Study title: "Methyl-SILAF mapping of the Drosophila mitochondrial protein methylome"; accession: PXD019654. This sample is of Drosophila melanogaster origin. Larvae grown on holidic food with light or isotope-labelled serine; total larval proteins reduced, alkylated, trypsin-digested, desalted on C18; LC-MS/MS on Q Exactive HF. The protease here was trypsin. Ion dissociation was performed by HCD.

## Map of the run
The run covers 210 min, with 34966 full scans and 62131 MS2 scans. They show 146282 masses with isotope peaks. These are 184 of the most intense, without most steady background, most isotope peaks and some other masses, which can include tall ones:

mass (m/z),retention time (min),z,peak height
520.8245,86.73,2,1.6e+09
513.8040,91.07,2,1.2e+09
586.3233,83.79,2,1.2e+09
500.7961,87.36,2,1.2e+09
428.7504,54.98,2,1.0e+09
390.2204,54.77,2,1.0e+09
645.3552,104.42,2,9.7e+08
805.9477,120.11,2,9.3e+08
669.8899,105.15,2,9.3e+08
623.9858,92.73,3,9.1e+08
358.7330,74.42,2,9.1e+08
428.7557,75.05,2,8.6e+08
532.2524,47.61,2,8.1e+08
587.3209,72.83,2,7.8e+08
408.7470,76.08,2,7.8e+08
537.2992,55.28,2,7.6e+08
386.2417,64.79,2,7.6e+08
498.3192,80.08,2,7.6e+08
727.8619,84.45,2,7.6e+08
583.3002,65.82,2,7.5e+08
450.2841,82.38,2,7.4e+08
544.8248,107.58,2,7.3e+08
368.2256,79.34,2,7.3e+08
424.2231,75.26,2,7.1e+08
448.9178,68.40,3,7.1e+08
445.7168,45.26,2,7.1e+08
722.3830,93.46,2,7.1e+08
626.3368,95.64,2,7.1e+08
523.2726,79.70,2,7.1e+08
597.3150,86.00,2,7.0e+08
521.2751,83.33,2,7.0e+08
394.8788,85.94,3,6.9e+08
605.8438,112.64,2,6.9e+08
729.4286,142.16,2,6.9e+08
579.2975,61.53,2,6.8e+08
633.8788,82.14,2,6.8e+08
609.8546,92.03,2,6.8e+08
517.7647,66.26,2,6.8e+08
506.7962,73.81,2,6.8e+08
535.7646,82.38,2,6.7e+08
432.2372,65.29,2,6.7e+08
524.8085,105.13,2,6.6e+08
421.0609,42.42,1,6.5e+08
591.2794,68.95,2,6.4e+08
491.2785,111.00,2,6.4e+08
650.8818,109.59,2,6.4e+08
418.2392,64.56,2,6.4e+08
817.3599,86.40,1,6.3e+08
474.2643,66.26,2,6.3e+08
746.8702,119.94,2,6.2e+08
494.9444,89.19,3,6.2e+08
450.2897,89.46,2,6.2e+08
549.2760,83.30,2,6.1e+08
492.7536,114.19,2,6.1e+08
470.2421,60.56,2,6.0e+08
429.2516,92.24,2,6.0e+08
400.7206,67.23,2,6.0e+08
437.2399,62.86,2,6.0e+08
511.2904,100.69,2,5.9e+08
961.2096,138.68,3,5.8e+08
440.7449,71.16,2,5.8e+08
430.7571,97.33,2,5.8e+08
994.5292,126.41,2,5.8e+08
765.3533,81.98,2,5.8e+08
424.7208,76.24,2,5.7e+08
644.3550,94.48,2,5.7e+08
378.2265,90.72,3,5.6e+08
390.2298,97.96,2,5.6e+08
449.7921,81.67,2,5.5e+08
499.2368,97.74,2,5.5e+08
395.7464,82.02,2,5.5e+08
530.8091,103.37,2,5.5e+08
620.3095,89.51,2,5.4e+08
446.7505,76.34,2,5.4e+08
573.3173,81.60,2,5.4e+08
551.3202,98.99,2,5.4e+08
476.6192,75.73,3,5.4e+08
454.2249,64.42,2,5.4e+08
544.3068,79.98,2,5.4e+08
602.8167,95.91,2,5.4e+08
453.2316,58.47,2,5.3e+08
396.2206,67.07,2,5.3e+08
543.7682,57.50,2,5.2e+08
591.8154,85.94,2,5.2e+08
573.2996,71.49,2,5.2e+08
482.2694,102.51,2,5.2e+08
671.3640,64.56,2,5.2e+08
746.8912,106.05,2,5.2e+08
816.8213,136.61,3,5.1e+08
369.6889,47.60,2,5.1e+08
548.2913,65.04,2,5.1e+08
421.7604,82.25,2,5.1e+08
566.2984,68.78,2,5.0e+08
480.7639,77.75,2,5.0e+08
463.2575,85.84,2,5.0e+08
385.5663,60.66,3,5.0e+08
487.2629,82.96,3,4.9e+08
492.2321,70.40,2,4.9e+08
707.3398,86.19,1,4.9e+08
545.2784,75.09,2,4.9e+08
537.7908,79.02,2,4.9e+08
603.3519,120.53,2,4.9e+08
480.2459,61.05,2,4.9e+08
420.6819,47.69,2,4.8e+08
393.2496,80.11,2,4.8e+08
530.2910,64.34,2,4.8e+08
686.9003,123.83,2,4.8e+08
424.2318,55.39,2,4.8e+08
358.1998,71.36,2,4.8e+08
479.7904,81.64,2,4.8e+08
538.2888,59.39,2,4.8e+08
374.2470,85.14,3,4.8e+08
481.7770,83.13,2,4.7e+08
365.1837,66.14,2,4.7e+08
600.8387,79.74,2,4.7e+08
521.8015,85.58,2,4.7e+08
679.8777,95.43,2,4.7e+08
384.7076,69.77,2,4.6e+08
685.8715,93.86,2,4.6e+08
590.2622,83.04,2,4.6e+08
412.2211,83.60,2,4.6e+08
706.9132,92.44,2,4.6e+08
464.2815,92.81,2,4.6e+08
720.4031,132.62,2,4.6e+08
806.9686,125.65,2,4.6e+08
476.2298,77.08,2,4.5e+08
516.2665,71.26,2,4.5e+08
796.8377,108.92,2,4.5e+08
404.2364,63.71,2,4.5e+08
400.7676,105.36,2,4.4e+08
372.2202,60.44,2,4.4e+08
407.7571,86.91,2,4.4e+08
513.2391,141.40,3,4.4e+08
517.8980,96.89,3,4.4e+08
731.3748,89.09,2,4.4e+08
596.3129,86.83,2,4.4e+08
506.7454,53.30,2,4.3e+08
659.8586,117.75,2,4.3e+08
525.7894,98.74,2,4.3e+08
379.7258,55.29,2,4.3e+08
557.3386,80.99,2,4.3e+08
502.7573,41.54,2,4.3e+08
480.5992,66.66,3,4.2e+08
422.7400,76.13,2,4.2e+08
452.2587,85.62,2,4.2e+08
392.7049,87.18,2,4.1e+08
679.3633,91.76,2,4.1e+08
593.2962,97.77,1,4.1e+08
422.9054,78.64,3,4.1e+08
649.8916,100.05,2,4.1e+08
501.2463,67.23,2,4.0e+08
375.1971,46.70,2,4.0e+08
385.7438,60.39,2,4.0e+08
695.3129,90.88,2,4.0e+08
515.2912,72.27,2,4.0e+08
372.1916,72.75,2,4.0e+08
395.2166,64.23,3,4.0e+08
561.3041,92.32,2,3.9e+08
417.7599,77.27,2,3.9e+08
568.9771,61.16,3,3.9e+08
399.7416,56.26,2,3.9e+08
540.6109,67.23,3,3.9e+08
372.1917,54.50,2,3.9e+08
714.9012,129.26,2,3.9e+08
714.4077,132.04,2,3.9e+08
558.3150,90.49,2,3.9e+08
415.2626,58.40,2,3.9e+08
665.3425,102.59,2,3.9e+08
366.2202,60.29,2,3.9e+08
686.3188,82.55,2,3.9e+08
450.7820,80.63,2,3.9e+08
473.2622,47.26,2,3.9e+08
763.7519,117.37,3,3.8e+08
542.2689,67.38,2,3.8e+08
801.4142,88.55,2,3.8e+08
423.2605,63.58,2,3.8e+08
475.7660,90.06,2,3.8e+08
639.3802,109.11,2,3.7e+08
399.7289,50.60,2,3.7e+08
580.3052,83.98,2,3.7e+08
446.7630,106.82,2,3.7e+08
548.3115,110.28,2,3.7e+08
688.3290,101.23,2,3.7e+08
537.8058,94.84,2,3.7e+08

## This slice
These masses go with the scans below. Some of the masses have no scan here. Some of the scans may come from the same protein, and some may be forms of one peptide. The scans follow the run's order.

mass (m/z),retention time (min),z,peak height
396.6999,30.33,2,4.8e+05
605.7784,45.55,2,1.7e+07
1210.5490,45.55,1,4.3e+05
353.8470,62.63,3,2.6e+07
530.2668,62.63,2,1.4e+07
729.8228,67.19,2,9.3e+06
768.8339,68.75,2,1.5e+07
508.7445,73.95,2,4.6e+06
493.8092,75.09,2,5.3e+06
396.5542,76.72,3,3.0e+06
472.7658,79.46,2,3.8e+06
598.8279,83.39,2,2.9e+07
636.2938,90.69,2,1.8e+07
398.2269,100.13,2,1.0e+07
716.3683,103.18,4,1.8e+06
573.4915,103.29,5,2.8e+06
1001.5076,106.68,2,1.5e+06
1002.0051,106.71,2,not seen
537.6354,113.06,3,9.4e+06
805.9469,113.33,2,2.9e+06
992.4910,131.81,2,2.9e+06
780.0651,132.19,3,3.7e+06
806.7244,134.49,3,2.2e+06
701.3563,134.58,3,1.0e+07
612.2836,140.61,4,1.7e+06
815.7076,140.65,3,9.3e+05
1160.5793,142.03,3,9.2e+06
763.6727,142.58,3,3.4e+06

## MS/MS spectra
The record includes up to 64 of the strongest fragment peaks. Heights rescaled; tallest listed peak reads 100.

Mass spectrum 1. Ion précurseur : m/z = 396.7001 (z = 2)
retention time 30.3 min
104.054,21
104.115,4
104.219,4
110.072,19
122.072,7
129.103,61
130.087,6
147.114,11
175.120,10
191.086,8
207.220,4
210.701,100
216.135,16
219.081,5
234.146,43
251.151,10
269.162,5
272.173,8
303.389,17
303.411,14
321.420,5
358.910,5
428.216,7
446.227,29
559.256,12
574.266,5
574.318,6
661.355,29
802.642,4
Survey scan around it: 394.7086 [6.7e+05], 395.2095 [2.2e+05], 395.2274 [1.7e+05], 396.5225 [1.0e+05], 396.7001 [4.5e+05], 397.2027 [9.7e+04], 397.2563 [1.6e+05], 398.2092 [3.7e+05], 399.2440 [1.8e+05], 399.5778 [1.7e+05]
Peak annotations: y1 +K (147.114); y2 +S (234.146); y4 +PD (446.227); y5 +K (574.318); y6 +S (661.355); b2 +MS (219.081); b5 +KPD (559.256); y1-H2O (129.103); y1-NH3 (130.087); y2-H2O (216.135); y4-H2O (428.216); a2 (191.086); imm(M) (104.054)
Best match: MSKPDSK (95%)
Source protein: Malic enzyme (Men, Q9NIW2)

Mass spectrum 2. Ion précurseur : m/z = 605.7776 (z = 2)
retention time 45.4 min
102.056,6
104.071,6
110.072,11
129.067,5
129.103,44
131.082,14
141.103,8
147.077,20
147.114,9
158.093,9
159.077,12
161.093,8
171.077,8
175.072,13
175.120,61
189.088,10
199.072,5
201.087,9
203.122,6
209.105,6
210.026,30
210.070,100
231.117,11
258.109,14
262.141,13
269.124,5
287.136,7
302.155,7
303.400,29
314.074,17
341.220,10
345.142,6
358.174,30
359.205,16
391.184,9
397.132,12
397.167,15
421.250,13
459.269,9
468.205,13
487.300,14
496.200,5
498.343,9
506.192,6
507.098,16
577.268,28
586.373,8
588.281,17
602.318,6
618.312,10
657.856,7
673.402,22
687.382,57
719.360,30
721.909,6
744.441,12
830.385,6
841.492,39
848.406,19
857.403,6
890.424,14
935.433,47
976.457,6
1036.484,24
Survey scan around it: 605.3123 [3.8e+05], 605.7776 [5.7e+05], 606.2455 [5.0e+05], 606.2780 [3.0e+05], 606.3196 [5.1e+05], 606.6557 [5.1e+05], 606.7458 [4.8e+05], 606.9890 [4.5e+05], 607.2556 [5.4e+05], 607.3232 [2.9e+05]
Peak annotations: y1 +K (147.114); y2 +D (262.141); y3 +E (391.184); y5 +NL (618.312); y6 +T (719.360); y7 +E (848.406); y8 +S (935.433); y9 +T (1036.484); b2 +SS (175.072); y1-H2O (129.103); y7-H2O (830.385); b3-H2O (258.109); b4-H2O (345.142); a2 (147.077); imm(E) (102.056)
Best match: SSTSETNLEDK (99%)
Source protein: Malic enzyme (Men, Q9NIW2)

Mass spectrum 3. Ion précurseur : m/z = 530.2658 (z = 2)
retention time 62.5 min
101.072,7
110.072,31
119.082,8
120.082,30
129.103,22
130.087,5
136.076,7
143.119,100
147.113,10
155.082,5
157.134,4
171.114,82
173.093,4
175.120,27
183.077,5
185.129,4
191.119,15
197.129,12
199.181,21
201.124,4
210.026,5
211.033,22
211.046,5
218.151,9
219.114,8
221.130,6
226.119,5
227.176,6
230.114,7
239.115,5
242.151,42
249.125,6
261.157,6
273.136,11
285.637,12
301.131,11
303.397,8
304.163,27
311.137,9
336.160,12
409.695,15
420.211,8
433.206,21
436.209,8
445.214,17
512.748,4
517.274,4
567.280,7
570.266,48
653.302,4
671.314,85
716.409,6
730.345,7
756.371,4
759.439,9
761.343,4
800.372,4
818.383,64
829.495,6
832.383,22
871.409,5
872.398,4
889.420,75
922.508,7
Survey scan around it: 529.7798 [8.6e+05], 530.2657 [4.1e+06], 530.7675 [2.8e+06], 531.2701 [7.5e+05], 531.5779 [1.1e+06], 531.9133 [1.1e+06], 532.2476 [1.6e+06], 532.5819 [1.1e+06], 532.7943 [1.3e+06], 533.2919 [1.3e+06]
Peak annotations: y1 +R (175.120); y2 +E (304.163); y3 +E (433.206); y4 +H (570.266); y4^2 (285.637); y5 +T (671.314); y5^2 (336.160); y6 +F (818.383); y6^2 (409.695); y7 +A (889.420); y7^2 (445.214); b2 +GL (171.114); b3 +A (242.151); b7 (756.371); y5-H2O (653.302); y6-H2O (800.372); y7-H2O (871.409); y7-NH3 (872.398); y7-H2O^2 (436.209); a2 (143.119); int. LA-CO (157.134); int. LA (185.129); int. AF-CO (191.119); int. AF (219.114); int. FT-CO (221.130); int. TH (239.115); int. FT (249.125); imm(H) (110.072); imm(F) (120.082)
Best match: GLAFTHEER (99%)
Source protein: Malic enzyme (Men, Q9NIW2)

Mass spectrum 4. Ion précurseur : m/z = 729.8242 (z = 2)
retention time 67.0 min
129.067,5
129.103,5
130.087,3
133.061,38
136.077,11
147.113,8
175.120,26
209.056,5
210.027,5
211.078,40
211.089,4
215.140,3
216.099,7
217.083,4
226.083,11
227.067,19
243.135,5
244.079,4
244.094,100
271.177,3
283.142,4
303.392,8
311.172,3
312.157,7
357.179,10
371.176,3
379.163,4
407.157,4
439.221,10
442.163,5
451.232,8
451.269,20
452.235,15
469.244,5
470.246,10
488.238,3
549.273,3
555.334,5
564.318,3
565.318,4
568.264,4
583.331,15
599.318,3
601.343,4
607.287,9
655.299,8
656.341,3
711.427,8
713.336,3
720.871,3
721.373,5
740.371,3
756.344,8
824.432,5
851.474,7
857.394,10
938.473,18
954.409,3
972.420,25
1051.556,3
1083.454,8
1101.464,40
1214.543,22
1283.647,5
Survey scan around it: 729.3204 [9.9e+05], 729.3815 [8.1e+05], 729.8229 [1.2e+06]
Peak annotations: none
Best match: no reliable match

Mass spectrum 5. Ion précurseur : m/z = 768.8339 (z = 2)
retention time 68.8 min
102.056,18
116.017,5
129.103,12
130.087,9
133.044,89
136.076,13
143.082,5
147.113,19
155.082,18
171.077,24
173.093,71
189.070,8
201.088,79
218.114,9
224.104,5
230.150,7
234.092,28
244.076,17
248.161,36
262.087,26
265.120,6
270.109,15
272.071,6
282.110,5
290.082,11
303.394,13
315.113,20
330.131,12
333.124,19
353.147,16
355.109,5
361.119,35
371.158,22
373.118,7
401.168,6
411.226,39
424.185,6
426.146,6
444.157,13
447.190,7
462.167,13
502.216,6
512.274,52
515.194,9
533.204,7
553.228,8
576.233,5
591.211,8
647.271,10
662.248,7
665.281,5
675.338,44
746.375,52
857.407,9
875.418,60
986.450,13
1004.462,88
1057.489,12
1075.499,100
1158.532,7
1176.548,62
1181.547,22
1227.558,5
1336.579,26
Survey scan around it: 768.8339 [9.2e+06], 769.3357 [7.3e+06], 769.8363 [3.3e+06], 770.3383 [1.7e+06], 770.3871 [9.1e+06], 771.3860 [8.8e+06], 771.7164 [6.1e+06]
Peak annotations: y1 +K (147.113); y2 +T (248.161); y3 +Y (411.226); y4 +T (512.274); y5 +Y (675.338); y6 +A (746.375); y7 +E (875.418); y8 +E (1004.462); y9 +A (1075.499); y10 +T (1176.548); y11 +C[Carbamidomethyl] (1336.579); b2 +AE (201.088); b3 +C[Carbamidomethyl] (361.119); b4 +T (462.167); b5 +A (533.204); b6 +E (662.248); y1-H2O (129.103); y1-NH3 (130.087); y2-H2O (230.150); y7-H2O (857.407); y8-H2O (986.450); y9-H2O (1057.489); y10-H2O (1158.532); b4-H2O (444.157); b5-H2O (515.194); a2 (173.093); a3 (333.124); int. C[Carbamidomethyl]T-CO (234.092); int. C[Carbamidomethyl]T-H2O (244.076); int. C[Carbamidomethyl]T (262.087); int. YT (265.120); int. EC[Carbamidomethyl]-H2O (272.071); int. EC[Carbamidomethyl] (290.082); int. AEE (330.131); int. AEEA (401.168); imm(E) (102.056); imm(C(cam)) (133.044); imm(Y) (136.076)
Best match: AEC[Carbamidomethyl]TAEEAYTYTK (99%)
Source protein: Malic enzyme (Men, Q9NIW2)

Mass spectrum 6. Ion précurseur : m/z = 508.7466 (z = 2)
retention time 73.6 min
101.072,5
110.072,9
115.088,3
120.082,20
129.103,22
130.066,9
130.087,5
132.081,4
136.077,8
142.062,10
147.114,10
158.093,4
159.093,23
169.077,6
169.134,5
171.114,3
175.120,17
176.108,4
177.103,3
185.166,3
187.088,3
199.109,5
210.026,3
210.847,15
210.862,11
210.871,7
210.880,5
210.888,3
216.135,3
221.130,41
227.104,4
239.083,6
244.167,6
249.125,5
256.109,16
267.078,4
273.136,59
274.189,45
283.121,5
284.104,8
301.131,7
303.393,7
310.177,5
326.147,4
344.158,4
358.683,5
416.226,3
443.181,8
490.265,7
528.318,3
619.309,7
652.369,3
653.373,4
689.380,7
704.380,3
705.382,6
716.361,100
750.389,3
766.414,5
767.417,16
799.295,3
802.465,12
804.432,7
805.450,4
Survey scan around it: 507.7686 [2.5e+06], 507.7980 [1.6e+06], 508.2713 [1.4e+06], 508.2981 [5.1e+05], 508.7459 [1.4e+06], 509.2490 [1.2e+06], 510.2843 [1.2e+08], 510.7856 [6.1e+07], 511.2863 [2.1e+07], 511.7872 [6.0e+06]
Peak annotations: y1 +R (175.120); y2 +V (274.189); y4 +TD (490.265); y5 +E (619.309); y6 +P (716.361); y6^2 (358.683); b2 +NW (301.131); y1-NH3 (158.093); b2-H2O (283.121); b2-NH3 (284.104); a2 (273.136); int. PE-CO (199.109); int. PE (227.104); int. PETD (443.181); imm(W) (159.093)
Best match: NWPETDVR (98%)
Source protein: Malic enzyme (Men, Q9NIW2)

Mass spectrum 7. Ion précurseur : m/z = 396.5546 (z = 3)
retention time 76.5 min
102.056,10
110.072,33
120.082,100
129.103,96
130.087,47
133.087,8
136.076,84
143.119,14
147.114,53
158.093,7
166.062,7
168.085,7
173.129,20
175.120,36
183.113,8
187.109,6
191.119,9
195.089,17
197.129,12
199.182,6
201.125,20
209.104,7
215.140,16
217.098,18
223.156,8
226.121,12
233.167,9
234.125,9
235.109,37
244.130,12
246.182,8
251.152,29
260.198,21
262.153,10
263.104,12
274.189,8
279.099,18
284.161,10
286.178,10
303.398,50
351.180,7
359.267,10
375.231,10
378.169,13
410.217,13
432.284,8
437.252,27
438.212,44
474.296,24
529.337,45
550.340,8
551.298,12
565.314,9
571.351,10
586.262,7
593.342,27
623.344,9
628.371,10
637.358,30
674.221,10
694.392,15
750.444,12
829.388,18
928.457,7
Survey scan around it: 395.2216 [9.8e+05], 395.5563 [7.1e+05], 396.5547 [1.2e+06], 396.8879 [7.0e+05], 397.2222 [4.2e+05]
Peak annotations: y1 +K (147.114); y2 +L (260.198); y3 +V (359.267); y4 +D (474.296); y5 +Y (637.358); y6 +I (750.444); b2 +DK (244.130); b4 +GH (438.212); b5 +I (551.298); b7 +YD (829.388); b8 +V (928.457); y1-H2O (129.103); y1-NH3 (130.087); b2-H2O (226.121); a4 (410.217); int. YDV (378.169); imm(H) (110.072); imm(Y) (136.076)
Best match: DKGHIYDVLK (99%)
Source protein: Malic enzyme (Men, Q9NIW2)

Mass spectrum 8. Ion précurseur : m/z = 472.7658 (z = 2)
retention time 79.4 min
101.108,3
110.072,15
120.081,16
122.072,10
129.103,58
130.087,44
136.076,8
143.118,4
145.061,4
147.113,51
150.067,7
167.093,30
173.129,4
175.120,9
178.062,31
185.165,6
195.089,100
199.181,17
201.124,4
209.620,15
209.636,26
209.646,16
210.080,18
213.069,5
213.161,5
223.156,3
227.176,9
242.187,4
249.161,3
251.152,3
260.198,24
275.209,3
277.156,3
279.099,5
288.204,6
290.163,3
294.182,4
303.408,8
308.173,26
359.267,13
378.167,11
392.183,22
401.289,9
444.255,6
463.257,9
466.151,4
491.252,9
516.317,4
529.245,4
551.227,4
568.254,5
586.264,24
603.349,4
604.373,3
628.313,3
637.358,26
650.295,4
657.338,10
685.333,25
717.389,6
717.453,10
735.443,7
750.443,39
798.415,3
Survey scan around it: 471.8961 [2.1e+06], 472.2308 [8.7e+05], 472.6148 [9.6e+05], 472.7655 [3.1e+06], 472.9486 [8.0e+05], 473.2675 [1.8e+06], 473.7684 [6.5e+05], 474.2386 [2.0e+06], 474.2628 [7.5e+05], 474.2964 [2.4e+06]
Against scan 7, the neutral mass is about 243.12 Da lighter. The peaks in common include scan 7's y1, y2, y3, y5 and y6. Shifted by that mass: scan 7's b4 to 195.089 (b2 here), b5 to 308.173 (b3 here), b7 to 586.264 (b5 here), b8 to 685.333 (b6 here).
Peak annotations: y1 +K (147.113); y2 +L (260.198); y3 +V (359.267); y5 +YD (637.358); y6 +I (750.443); y7^2 +H (444.255); b2 +GH (195.089); b3 +I (308.173); b5 +YD (586.264); b6 +V (685.333); b7 +L (798.415); y1-H2O (129.103); y1-NH3 (130.087); y2-H2O (242.187); b3-H2O (290.163); b5-H2O (568.254); a2 (167.093); a6 (657.338); int. VL-CO (185.165); int. VL (213.161); int. HI-CO (223.156); int. IY-CO (249.161); int. HI (251.152); int. IY (277.156); int. YD (279.099); int. YDV (378.167); int. IYD (392.183); int. IYDV (491.252); int. HIYD (529.245); imm(K) (101.108); imm(H) (110.072); imm(Y) (136.076)
Best match: GHIYDVLK (99%)
Source protein: Malic enzyme (Men, Q9NIW2)

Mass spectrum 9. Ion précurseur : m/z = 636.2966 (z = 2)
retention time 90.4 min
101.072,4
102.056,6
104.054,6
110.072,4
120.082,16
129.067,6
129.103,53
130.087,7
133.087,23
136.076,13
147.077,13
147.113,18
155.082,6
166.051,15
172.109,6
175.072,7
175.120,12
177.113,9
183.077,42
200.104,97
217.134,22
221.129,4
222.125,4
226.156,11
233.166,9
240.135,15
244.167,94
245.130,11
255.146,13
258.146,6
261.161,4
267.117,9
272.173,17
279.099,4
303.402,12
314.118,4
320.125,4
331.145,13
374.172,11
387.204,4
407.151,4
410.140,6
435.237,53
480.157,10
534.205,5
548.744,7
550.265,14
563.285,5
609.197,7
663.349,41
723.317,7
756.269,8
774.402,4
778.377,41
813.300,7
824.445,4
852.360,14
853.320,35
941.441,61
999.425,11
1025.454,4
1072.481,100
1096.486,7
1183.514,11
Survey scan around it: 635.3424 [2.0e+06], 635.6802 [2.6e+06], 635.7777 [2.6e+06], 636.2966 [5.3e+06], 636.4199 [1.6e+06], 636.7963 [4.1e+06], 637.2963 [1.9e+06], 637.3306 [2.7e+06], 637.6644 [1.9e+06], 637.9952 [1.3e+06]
Peak annotations: y1 +R (175.120); y2 +P (272.173); y3 +Y (435.237); y4 +D (550.265); y5 +L (663.349); y6 +D (778.377); y7 +Y (941.441); y8 +M (1072.481); b2 +AQ (200.104); b3 +M (331.145); y2-NH3 (255.146); y9-NH3 (1183.514); b2-NH3 (183.077); b3-NH3 (314.118); a2 (172.109); int. YD (279.099); int. MYD (410.140); imm(Q) (101.072); imm(M) (104.054); imm(Y) (136.076)
Best match: AQMYDLDYPR (90%)
Source protein: Malic enzyme (Men, Q9NIW2)
Looks chimeric with: SSPFEC[Carbamidomethyl]GFDPK (2+, m/z 635.78): y1 (147.113); b2 (175.072); y2 (244.167); y5 (563.285); y6 (723.317); y7 (852.360); y8 (999.425); y9 (1096.486)

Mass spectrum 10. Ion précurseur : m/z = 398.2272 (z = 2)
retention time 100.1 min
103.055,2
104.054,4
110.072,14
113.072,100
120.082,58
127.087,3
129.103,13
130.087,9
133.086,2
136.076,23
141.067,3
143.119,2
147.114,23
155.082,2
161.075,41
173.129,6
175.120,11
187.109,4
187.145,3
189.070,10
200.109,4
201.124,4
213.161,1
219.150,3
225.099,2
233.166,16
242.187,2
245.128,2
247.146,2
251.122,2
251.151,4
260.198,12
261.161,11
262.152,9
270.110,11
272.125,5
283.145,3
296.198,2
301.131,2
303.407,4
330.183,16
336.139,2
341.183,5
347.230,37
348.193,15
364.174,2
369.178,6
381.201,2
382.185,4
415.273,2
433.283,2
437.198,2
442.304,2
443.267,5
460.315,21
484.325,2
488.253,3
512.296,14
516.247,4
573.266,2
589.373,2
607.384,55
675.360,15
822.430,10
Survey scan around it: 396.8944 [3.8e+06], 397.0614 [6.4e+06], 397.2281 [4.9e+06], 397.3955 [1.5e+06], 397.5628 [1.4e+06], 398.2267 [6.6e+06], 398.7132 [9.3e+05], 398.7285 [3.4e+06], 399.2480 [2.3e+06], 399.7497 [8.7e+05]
Peak annotations: y1 +K (147.114); y2 +I (260.198); y3 +S (347.230); y4 +I (460.315); y5 +F (607.384); b2 +GM (189.070); b3 +F (336.139); y1-H2O (129.103); y1-NH3 (130.087); y2-H2O (242.187); y4-H2O (442.304); y5-H2O (589.373); a2 (161.075); int. IS-CO (173.129); int. IS (201.124); int. FI-CO (233.166); int. FI (261.161); int. FIS-H2O (330.183); int. FIS (348.193); imm(M) (104.054); imm(F) (120.082)
Best match: GMFISIK (99%)
Source protein: Malic enzyme (Men, Q9NIW2)

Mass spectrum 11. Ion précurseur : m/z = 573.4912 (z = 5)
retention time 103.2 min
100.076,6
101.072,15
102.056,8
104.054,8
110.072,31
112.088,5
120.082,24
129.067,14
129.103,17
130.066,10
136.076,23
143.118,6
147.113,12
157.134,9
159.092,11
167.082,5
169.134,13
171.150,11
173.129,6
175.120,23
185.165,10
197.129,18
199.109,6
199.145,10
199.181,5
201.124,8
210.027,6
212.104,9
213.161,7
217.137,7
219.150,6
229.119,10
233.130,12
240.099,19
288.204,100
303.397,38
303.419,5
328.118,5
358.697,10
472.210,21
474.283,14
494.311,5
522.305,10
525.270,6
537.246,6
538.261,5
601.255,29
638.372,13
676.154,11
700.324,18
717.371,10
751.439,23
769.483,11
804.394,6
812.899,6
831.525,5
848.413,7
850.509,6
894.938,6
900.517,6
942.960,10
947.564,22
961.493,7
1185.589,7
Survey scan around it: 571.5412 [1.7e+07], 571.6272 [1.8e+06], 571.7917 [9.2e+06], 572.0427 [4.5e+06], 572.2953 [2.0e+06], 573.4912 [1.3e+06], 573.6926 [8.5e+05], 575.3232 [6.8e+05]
Peak annotations: y1 +R (175.120); y3 +HC[Carbamidomethyl] (472.210); y4 +E (601.255); y5 +V (700.324); y13^2 (812.899); y15^2 +PY (942.960); y13-NH3^2 (804.394); b2-NH3 (240.099); b5-H2O (522.305); b7-NH3 (717.371); b7-H2O^2 (358.697); b8-NH3 (848.413); b9-NH3 (961.493); a1 (101.072); imm(E) (102.056); imm(M) (104.054); imm(H) (110.072); imm(R-NH3) (112.088); imm(Y) (136.076)
Best match: QQLGIHGMLPYVVREPSEQVEHC[Carbamidomethyl]R as its M+1 isotope (90%)
Source protein: Malic enzyme (Men, Q9NIW2)

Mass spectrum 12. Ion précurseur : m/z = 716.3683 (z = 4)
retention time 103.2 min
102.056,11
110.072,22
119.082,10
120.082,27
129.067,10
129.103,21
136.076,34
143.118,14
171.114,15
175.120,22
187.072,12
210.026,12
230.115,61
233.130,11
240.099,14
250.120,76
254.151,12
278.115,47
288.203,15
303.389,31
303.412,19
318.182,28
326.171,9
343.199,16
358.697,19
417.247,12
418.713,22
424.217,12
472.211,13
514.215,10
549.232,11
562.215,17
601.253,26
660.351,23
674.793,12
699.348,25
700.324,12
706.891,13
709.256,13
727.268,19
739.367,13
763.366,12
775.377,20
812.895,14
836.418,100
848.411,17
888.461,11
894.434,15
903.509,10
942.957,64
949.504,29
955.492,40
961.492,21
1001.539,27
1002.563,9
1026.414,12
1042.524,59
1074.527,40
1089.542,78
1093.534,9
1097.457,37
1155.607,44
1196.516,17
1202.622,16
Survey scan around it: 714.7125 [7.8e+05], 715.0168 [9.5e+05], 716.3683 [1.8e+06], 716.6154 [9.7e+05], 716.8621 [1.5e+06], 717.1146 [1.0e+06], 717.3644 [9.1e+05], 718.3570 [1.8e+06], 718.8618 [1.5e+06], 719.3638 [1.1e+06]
Peak annotations: y1 +R (175.120); y3 +HC[Carbamidomethyl] (472.211); y4 +E (601.253); y5 +V (700.324); y12^2 (763.366); y13^2 +V (812.895); y14^2 +Y (894.434); y15^2 +P (942.957); y18^2 +GML (1093.534); y8-NH3^2 (514.215); b2-NH3 (240.099); b6-NH3 (660.351); b7-H2O^2 (358.697); b8-NH3 (848.411); b8-H2O^2 (424.217); b9-NH3 (961.492); imm(E) (102.056); imm(H) (110.072); imm(Y) (136.076)
Best match: QQLGIHGMLPYVVREPSEQVEHC[Carbamidomethyl]R (90%)
Source protein: Malic enzyme (Men, Q9NIW2)

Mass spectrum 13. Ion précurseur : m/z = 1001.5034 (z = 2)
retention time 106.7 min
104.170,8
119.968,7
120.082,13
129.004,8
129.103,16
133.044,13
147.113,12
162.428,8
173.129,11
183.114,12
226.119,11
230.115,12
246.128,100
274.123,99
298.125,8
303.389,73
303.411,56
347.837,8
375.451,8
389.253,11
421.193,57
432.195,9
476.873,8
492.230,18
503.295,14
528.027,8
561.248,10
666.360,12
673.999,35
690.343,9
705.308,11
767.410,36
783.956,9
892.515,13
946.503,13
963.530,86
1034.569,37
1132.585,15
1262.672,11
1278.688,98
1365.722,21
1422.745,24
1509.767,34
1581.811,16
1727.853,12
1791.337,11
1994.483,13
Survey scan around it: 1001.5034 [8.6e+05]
Peak annotations: y1 +K (147.113); y3 +NK (389.253); y4 +N (503.295); y5 +Y (666.360); y6 +T (767.410); y8 +PV (963.530); y9 +A (1034.569); y11 +PF (1278.688); y12 +S (1365.722); y13 +G (1422.745); y14 +S (1509.767); b2 +C[Carbamidomethyl]I (274.123); b3 +F (421.193); b4 +A (492.230); y1-H2O (129.103); y8-NH3 (946.503); b5-H2O (561.248); b7-H2O (705.308); a1 (133.044); a2 (246.128); imm(F) (120.082)
Best match: C[Carbamidomethyl]IFASGSPFAPVTYNNKK as its M+1 isotope (99%)
Source protein: Malic enzyme (Men, Q9NIW2)

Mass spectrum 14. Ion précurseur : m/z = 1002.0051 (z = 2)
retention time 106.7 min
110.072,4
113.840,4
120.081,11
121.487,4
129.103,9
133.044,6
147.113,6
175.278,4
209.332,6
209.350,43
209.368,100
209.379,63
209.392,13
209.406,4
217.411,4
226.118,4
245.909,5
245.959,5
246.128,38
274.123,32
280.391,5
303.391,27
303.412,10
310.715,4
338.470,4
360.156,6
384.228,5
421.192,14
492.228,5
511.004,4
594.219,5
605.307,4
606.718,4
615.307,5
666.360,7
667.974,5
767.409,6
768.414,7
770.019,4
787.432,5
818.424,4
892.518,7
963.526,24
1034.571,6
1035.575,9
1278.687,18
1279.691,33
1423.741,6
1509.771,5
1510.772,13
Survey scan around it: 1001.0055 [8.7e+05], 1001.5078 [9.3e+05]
Peak annotations: y1 +K (147.113); y5 (666.360); y6 +T (767.409); y8 +PV (963.526); y9 +A (1034.571); y11 +PF (1278.687); y14 +SGS (1509.771); b2 +C[Carbamidomethyl]I (274.123); b3 +F (421.192); b4 +A (492.228); y1-H2O (129.103); a1 (133.044); a2 (246.128); imm(F) (120.081); y6+i (768.414); y9+i (1035.575); y11+i (1279.691); y14+i (1510.772)
Best match: C[Carbamidomethyl]IFASGSPFAPVTYNNKK as its M+2 isotope (99%)
Source protein: Malic enzyme (Men, Q9NIW2)

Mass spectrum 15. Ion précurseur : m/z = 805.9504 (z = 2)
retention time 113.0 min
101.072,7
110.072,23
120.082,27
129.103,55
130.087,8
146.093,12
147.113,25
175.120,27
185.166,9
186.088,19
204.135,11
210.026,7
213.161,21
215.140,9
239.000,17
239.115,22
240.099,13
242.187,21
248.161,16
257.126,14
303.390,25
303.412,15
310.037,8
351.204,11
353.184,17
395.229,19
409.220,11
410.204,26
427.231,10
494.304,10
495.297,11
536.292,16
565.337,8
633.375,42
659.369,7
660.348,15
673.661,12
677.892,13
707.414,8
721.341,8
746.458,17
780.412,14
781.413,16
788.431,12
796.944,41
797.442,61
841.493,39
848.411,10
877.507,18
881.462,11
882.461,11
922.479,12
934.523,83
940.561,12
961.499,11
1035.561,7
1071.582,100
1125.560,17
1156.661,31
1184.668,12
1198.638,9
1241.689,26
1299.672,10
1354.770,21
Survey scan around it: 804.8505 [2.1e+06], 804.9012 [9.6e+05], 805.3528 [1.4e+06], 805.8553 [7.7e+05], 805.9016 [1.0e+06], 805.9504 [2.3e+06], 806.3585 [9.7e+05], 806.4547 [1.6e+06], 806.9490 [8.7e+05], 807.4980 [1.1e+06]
Peak annotations: y1 +R (175.120); y5 (633.375); y6 +L (746.458); y7 +M (877.507); y8 +G (934.523); y9 +H (1071.582); y9^2 (536.292); y10 +I (1184.668); y11 +G (1241.689); y12 +L (1354.770); y12^2 (677.892); b2 +QQ (257.126); b4 +LG (427.231); b2-H2O (239.115); b2-NH3 (240.099); b3-NH3 (353.184); b4-H2O (409.220); b4-NH3 (410.204); b6-H2O (659.369); b6-NH3 (660.348); b8-NH3 (848.411); b9-NH3 (961.499); a1 (101.072); p-H2O^2 (796.944); p-NH3^2 (797.442); imm(H) (110.072)
Best match: QQLGIHGMLPYVVR (99%)
Source protein: Malic enzyme (Men, Q9NIW2)

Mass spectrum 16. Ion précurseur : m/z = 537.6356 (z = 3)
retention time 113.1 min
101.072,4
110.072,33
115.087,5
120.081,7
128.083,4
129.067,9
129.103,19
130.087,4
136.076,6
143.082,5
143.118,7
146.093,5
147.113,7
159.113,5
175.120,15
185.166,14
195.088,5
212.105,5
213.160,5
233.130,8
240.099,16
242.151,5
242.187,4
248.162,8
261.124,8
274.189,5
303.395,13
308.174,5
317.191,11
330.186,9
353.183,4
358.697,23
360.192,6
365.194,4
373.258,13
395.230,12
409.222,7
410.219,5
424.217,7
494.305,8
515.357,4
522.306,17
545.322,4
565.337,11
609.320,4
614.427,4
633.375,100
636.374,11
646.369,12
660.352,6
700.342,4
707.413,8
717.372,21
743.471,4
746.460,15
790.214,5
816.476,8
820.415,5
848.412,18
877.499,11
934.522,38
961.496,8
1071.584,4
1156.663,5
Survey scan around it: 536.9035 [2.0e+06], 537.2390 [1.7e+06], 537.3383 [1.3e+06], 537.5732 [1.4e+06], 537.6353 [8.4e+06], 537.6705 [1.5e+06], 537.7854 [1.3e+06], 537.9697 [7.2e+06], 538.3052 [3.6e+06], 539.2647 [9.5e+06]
Same neutral mass as scan 15, at another charge and at about the same time. Shared peaks include that scan's y1, y5, y6, y7, y8 and y9.
Peak annotations: y1 +R (175.120); y2 +V (274.189); y3 +V (373.258); y5 +PY (633.375); y5^2 (317.191); y6 +L (746.460); y7 +M (877.499); y8 +G (934.522); y9 +H (1071.584); b2-NH3 (240.099); b3-NH3 (353.183); b4-H2O (409.222); b5-H2O (522.306); b6-NH3 (660.352); b6-H2O^2 (330.186); b7-NH3 (717.372); b7-H2O^2 (358.697); b8-NH3 (848.412); b8-H2O^2 (424.217); b9-NH3 (961.496); a1 (101.072); int. HG (195.088); int. PY-CO (233.130); int. QL (242.151); int. PY (261.124); int. GIH (308.174); int. PYV (360.192); int. GIHG (365.194); imm(H) (110.072); imm(Y) (136.076)
Best match: QQLGIHGMLPYVVR (99%)
Source protein: Malic enzyme (Men, Q9NIW2)

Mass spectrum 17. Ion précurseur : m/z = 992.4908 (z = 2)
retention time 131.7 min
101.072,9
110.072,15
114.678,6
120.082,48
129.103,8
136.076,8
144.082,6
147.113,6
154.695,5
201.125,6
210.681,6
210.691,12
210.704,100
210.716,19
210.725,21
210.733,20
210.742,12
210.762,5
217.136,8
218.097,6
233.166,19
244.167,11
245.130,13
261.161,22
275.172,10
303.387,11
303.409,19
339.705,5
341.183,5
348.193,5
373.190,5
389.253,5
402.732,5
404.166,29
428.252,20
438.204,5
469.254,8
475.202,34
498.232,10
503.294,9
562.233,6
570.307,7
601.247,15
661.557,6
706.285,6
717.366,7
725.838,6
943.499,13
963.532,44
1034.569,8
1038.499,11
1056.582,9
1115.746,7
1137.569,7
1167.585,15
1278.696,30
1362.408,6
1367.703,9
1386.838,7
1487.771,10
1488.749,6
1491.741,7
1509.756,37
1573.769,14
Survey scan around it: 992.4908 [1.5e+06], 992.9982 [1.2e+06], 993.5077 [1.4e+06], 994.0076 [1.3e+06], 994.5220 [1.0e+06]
Peak annotations: y1 +K (147.113); y3 +NK (389.253); y4 +N (503.294); y8 (963.532); y9 +A (1034.569); y11 +PF (1278.696); y14 +SGS (1509.756); b3 +C[Pyro-carbamidomethyl]IF (404.166); b4 +A (475.202); b5 +S (562.233); b7 +GS (706.285); y1-H2O (129.103); b6-H2O (601.247); imm(F) (120.082); imm(Y) (136.076)
Best match: C[Pyro-carbamidomethyl]IFASGSPFAPVTYNNKK (70%); else something else (30%)
Source protein: Malic enzyme (Men, Q9NIW2), if the peptide is right

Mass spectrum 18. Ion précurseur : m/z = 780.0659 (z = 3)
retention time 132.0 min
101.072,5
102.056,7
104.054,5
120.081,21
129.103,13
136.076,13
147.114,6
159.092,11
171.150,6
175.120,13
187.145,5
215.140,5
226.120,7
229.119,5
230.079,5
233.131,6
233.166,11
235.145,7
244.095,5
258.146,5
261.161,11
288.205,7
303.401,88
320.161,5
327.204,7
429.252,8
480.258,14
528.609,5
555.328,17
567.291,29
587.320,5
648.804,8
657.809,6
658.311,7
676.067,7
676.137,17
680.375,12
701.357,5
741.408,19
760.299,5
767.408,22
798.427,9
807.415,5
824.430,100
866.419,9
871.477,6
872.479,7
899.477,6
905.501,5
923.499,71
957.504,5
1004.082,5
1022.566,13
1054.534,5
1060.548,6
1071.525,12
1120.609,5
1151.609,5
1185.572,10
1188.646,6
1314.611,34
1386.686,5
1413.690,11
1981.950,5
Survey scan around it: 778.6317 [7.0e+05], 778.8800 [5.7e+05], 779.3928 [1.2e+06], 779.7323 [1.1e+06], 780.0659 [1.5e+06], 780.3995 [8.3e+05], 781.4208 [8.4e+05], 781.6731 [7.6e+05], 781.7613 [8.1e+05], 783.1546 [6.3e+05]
Peak annotations: y1 +R (175.120); y4 +GFT (480.258); y5 +S (567.291); y6 +L (680.375); y7 +S (767.408); y8 +G (824.430); y9 +V (923.499); y10 +V (1022.566); y11 +E (1151.609); b5 (555.328); b6 +W (741.408); b7 +G (798.427); b8 +T (899.477); b10 +GD (1071.525); b11 +N (1185.572); b12 +E (1314.611); b12^2 (657.809); b13 +V (1413.690); b12-H2O^2 (648.804); a8 (871.477); int. EV (229.119); int. DN (230.079); int. NE (244.095); int. GSL (258.146); imm(E) (102.056); imm(F) (120.081); imm(W) (159.092); b12^2+i (658.311); a8+i (872.479)
Best match: DRLGLWGTGDNEVVGSLSGFTR as its M+2 isotope (98%)
Source protein: Malic enzyme (Men, Q9NIW2)

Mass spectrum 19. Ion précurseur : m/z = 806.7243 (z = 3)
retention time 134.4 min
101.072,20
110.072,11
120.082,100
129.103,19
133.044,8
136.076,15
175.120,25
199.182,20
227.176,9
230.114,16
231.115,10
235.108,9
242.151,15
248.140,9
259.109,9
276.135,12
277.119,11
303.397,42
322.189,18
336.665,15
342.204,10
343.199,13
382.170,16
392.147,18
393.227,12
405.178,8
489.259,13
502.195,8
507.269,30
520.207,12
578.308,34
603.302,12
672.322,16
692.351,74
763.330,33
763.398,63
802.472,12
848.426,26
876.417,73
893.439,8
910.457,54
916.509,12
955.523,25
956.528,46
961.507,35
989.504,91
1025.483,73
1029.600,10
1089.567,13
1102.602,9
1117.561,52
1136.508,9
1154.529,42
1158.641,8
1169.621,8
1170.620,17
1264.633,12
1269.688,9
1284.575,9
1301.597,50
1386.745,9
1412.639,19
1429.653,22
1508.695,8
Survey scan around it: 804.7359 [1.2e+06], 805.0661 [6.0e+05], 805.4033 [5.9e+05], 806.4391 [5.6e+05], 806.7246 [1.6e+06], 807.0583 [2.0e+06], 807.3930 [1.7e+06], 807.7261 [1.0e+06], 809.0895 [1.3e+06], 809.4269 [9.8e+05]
Peak annotations: y1 +R (175.120); y2 +F (322.189); y3 +A (393.227); y4 +N (507.269); y5 +A (578.308); y6 +N (692.351); y8 +FA (910.457); y9 +D (1025.483); y10 +E (1154.529); y11 +F (1301.597); y12 +Q (1429.653); b4 (489.259); b5 +N (603.302); b6 +C[Carbamidomethyl] (763.330); b6^2 (382.170); b7 +L (876.417); b8 +I (989.504); b9 +Q (1117.561); b10 +F (1264.633); b12 +ED (1508.695); y10-H2O (1136.508); y11-NH3 (1284.575); y12-NH3 (1412.639); a7 (848.426); a8 (961.507); a9 (1089.567); int. LI-CO (199.182); int. LI (227.176); int. IQ (242.151); int. QF-CO (248.140); int. FE-H2O (259.109); int. QF (276.135); int. FE (277.119); int. FED (392.147); int. QFE (405.178); int. QFED (520.207); imm(Q) (101.072); imm(F) (120.082); imm(C(cam)) (133.044)
Best match: RFGQNC[Carbamidomethyl]LIQFEDFANANAFR (99%)
Source protein: Malic enzyme (Men, Q9NIW2)

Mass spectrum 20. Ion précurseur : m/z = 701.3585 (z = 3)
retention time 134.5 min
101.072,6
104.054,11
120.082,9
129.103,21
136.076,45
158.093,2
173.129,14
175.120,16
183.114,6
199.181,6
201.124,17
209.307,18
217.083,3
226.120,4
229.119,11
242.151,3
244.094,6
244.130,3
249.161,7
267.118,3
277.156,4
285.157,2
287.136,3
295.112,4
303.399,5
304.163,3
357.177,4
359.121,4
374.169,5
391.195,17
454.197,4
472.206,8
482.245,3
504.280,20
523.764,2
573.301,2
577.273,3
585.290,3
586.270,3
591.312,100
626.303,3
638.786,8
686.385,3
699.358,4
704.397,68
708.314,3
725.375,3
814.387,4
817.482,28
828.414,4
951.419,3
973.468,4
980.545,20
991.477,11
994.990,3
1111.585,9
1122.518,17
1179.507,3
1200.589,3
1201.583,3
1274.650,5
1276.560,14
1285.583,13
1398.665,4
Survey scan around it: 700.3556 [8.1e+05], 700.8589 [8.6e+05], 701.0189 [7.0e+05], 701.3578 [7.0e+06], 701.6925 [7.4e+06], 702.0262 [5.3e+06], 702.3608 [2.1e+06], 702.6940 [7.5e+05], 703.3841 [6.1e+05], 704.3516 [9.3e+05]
Peak annotations: y1 +R (175.120); y2 +E (304.163); y3 +S (391.195); y4 +L (504.280); y5 +S (591.312); y6 +I (704.397); y7 +L (817.482); y8 +Y (980.545); y9 +M (1111.585); y10 +Y (1274.650); y16^2 (994.990); b2 +LD (229.119); b3 +Q (357.177); b4 +D (472.206); b5 +L (585.290); b7 +DK (828.414); b8 +Y (991.477); b9 +M (1122.518); b10 +Y (1285.583); b11 +L (1398.665); y1-NH3 (158.093); y2-NH3 (287.136); y3-NH3 (374.169); y4-NH3^2 (244.130); y5-H2O (573.301); y6-H2O (686.385); b4-H2O (454.197); b8-H2O (973.468); a2 (201.124); int. SE (217.083); int. DQ (244.094); int. YL-CO (249.161); int. YM-CO (267.118); int. YL (277.156); int. YM (295.112); int. DQD (359.121); int. KYMY (586.270); imm(Q) (101.072); imm(M) (104.054); imm(Y) (136.076)
Best match: LDQDLDKYMYLISLSER (99%)
Source protein: Malic enzyme (Men, Q9NIW2)

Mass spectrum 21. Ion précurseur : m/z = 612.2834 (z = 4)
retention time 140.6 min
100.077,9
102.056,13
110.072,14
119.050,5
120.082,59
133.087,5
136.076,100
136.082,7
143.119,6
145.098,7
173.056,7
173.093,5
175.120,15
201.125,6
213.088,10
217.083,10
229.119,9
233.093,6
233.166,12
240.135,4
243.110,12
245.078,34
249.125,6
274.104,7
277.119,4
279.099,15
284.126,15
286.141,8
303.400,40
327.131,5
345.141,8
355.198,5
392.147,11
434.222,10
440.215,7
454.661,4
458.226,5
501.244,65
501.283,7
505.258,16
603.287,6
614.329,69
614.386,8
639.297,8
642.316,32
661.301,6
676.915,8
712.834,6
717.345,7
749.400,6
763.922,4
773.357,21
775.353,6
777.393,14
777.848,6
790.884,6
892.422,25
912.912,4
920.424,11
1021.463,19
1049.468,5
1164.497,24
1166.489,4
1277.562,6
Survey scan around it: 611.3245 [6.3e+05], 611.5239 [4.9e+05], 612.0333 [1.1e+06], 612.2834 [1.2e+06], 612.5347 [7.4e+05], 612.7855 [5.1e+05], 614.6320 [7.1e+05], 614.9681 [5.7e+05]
Peak annotations: y1 +R (175.120); y3 +C[Carbamidomethyl]V (434.222); y4 +A (505.258); y5 +H (642.316); y6 +M (773.357); y7 +F (920.424); y8 +E (1049.468); y9 +D (1164.497); y10^2 +I (639.297); y11^2 +F (712.834); b5 (501.244); b6 +L (614.329); b7 +Y (777.393); b8 +D (892.422); b9 +E (1021.463); a7 (749.400); int. AT-CO (145.098); int. GD (173.056); int. AT (173.093); int. DL-CO (201.125); int. DE-CO (217.083); int. DL (229.119); int. DE (245.078); int. EF-CO (249.125); int. TGD (274.104); int. EF (277.119); int. YD (279.099); int. GDL (286.141); int. ATGD (345.141); int. DEF (392.147); imm(E) (102.056); imm(H) (110.072); imm(F) (120.082); imm(Y) (136.076)
Best match: RATGDLYDEFIDEFMHAC[Carbamidomethyl]VR as its M+1 isotope (99%)
Source protein: Malic enzyme (Men, Q9NIW2)

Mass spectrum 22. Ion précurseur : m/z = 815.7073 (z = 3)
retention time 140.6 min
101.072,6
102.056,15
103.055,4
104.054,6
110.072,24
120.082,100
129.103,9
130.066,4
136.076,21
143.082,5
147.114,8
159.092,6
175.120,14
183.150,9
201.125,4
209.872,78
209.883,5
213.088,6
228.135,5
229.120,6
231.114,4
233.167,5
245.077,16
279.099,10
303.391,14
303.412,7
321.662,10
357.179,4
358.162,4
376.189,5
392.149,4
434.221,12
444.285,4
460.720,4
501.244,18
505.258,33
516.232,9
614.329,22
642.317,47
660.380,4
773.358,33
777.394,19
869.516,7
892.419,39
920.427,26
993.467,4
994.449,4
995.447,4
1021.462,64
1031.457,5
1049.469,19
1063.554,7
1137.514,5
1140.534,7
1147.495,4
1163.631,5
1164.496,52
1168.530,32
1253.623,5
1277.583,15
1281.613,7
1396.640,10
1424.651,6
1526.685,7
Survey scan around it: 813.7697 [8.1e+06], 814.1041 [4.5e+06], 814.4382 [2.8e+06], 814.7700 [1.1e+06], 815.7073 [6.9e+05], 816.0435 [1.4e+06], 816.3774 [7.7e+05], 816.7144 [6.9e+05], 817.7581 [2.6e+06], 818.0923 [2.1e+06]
Peak annotations: y1 +R (175.120); y3 +C[Carbamidomethyl]V (434.221); y4 +A (505.258); y5 +H (642.317); y5^2 (321.662); y6 +M (773.358); y7 +F (920.427); y7^2 (460.720); y8 +E (1049.469); y9 +D (1164.496); y10 +I (1277.583); y11 +F (1424.651); b5 (501.244); b6 +L (614.329); b7 +Y (777.394); b8 +D (892.419); b9 +E (1021.462); b10 +F (1168.530); b11 +I (1281.613); b12 +D (1396.640); y8-H2O (1031.457); y8-H2O^2 (516.232); a9 (993.467); a10 (1140.534); a11 (1253.623); int. DL-CO (201.125); int. DL (229.120); int. DE (245.077); int. YD (279.099); int. IDE (358.162); int. FID (376.189); int. DEF (392.149); imm(E) (102.056); imm(M) (104.054); imm(H) (110.072); imm(F) (120.082); imm(Y) (136.076)
Best match: RATGDLYDEFIDEFMHAC[Carbamidomethyl]VR (99%)
Source protein: Malic enzyme (Men, Q9NIW2)

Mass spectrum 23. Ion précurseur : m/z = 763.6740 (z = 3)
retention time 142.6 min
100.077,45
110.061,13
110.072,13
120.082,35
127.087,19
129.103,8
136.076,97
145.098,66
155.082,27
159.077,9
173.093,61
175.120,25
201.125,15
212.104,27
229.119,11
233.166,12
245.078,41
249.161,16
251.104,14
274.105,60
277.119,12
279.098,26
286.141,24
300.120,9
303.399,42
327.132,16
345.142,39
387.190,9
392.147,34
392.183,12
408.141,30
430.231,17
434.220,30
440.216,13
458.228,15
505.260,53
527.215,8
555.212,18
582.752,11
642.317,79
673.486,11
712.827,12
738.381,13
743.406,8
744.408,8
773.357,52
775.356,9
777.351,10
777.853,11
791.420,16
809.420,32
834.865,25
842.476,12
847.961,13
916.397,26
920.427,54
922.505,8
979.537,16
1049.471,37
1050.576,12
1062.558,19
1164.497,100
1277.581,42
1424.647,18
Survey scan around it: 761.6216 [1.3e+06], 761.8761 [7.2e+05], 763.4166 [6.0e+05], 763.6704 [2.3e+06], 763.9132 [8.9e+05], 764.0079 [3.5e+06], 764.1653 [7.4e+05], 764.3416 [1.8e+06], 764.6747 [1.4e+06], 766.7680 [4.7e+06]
Against scan 22, the neutral mass is about 156.10 Da lighter. The peaks in common include that scan's y4, y5, y6, y7, y8, y9, y10 and y11. Moved by the same mass: that scan's b5 to 345.142 (b4 here), b6 to 458.228 (b5 here).
Peak annotations: y1 +R (175.120); y3 +C[Carbamidomethyl]V (434.220); y4 +A (505.260); y5 +H (642.317); y6 +M (773.357); y7 +F (920.427); y8 +E (1049.471); y9 +D (1164.497); y9^2 (582.752); y10 +I (1277.581); y11 +F (1424.647); y11^2 (712.827); y12^2 +E (777.351); y13^2 +D (834.865); y14^2 +Y (916.397); b2 +AT (173.093); b4 +GD (345.142); b5 +L (458.228); b2-H2O (155.082); b3-H2O (212.104); b4-H2O (327.132); b5-H2O (440.216); a2 (145.098); a5 (430.231); int. TG (159.077); int. DL-CO (201.125); int. DL (229.119); int. DE (245.078); int. YD-CO (251.104); int. TGD (274.105); int. EF (277.119); int. YD (279.098); int. GDL (286.141); int. TGDL (387.190); int. DEF (392.147); int. DLY (392.183); int. YDE (408.141); int. YDEF (555.212); imm(H) (110.072); imm(F) (120.082); imm(Y) (136.076); y12^2+i (777.853)
Best match: ATGDLYDEFIDEFMHAC[Carbamidomethyl]VR (99%)
Source protein: Malic enzyme (Men, Q9NIW2)

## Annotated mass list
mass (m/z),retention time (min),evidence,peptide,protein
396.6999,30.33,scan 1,MSKPDSK,Men
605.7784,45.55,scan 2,SSTSETNLEDK,Men
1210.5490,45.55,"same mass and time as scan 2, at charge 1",SSTSETNLEDK,Men
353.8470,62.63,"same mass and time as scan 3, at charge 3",GLAFTHEER,Men
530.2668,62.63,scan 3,GLAFTHEER,Men
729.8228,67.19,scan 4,unknown,-
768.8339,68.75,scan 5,AEC[Carbamidomethyl]TAEEAYTYTK,Men
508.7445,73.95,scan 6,NWPETDVR,Men
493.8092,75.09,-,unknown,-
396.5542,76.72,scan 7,DKGHIYDVLK,Men
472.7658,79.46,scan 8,GHIYDVLK,Men
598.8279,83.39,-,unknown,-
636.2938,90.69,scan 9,AQMYDLDYPR,Men
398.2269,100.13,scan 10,GMFISIK,Men
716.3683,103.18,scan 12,QQLGIHGMLPYVVREPSEQVEHC[Carbamidomethyl]R,Men
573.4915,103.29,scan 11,QQLGIHGMLPYVVREPSEQVEHC[Carbamidomethyl]R as its M+1 isotope,Men
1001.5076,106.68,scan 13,C[Carbamidomethyl]IFASGSPFAPVTYNNKK as its M+1 isotope,Men
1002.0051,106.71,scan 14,C[Carbamidomethyl]IFASGSPFAPVTYNNKK as its M+2 isotope,Men
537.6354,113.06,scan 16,QQLGIHGMLPYVVR,Men
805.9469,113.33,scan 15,QQLGIHGMLPYVVR,Men
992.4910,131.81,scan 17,C[Pyro-carbamidomethyl]IFASGSPFAPVTYNNKK (uncertain),"Men, if the peptide is right"
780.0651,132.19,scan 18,DRLGLWGTGDNEVVGSLSGFTR as its M+2 isotope,Men
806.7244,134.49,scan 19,RFGQNC[Carbamidomethyl]LIQFEDFANANAFR,Men
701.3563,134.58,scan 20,LDQDLDKYMYLISLSER,Men
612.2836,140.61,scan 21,RATGDLYDEFIDEFMHAC[Carbamidomethyl]VR as its M+1 isotope,Men
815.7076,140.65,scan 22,RATGDLYDEFIDEFMHAC[Carbamidomethyl]VR,Men
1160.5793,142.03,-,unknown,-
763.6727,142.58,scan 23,ATGDLYDEFIDEFMHAC[Carbamidomethyl]VR,Men

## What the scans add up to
- Scans 1, 2, 3, 5, 6, 7, 8, 9, 10, 11, 12, 13, 14, 15, 16, 18, 19, 20, 21, 22 and 23: 17 peptides of Malic enzyme (Men, Q9NIW2). These scans cover residues 175-192, 200-221, 230-262, 268-284, 325-349, 418-457, 618-630, 633-650 and 746-755 of its 763 residues. Scan 17 may belong here too.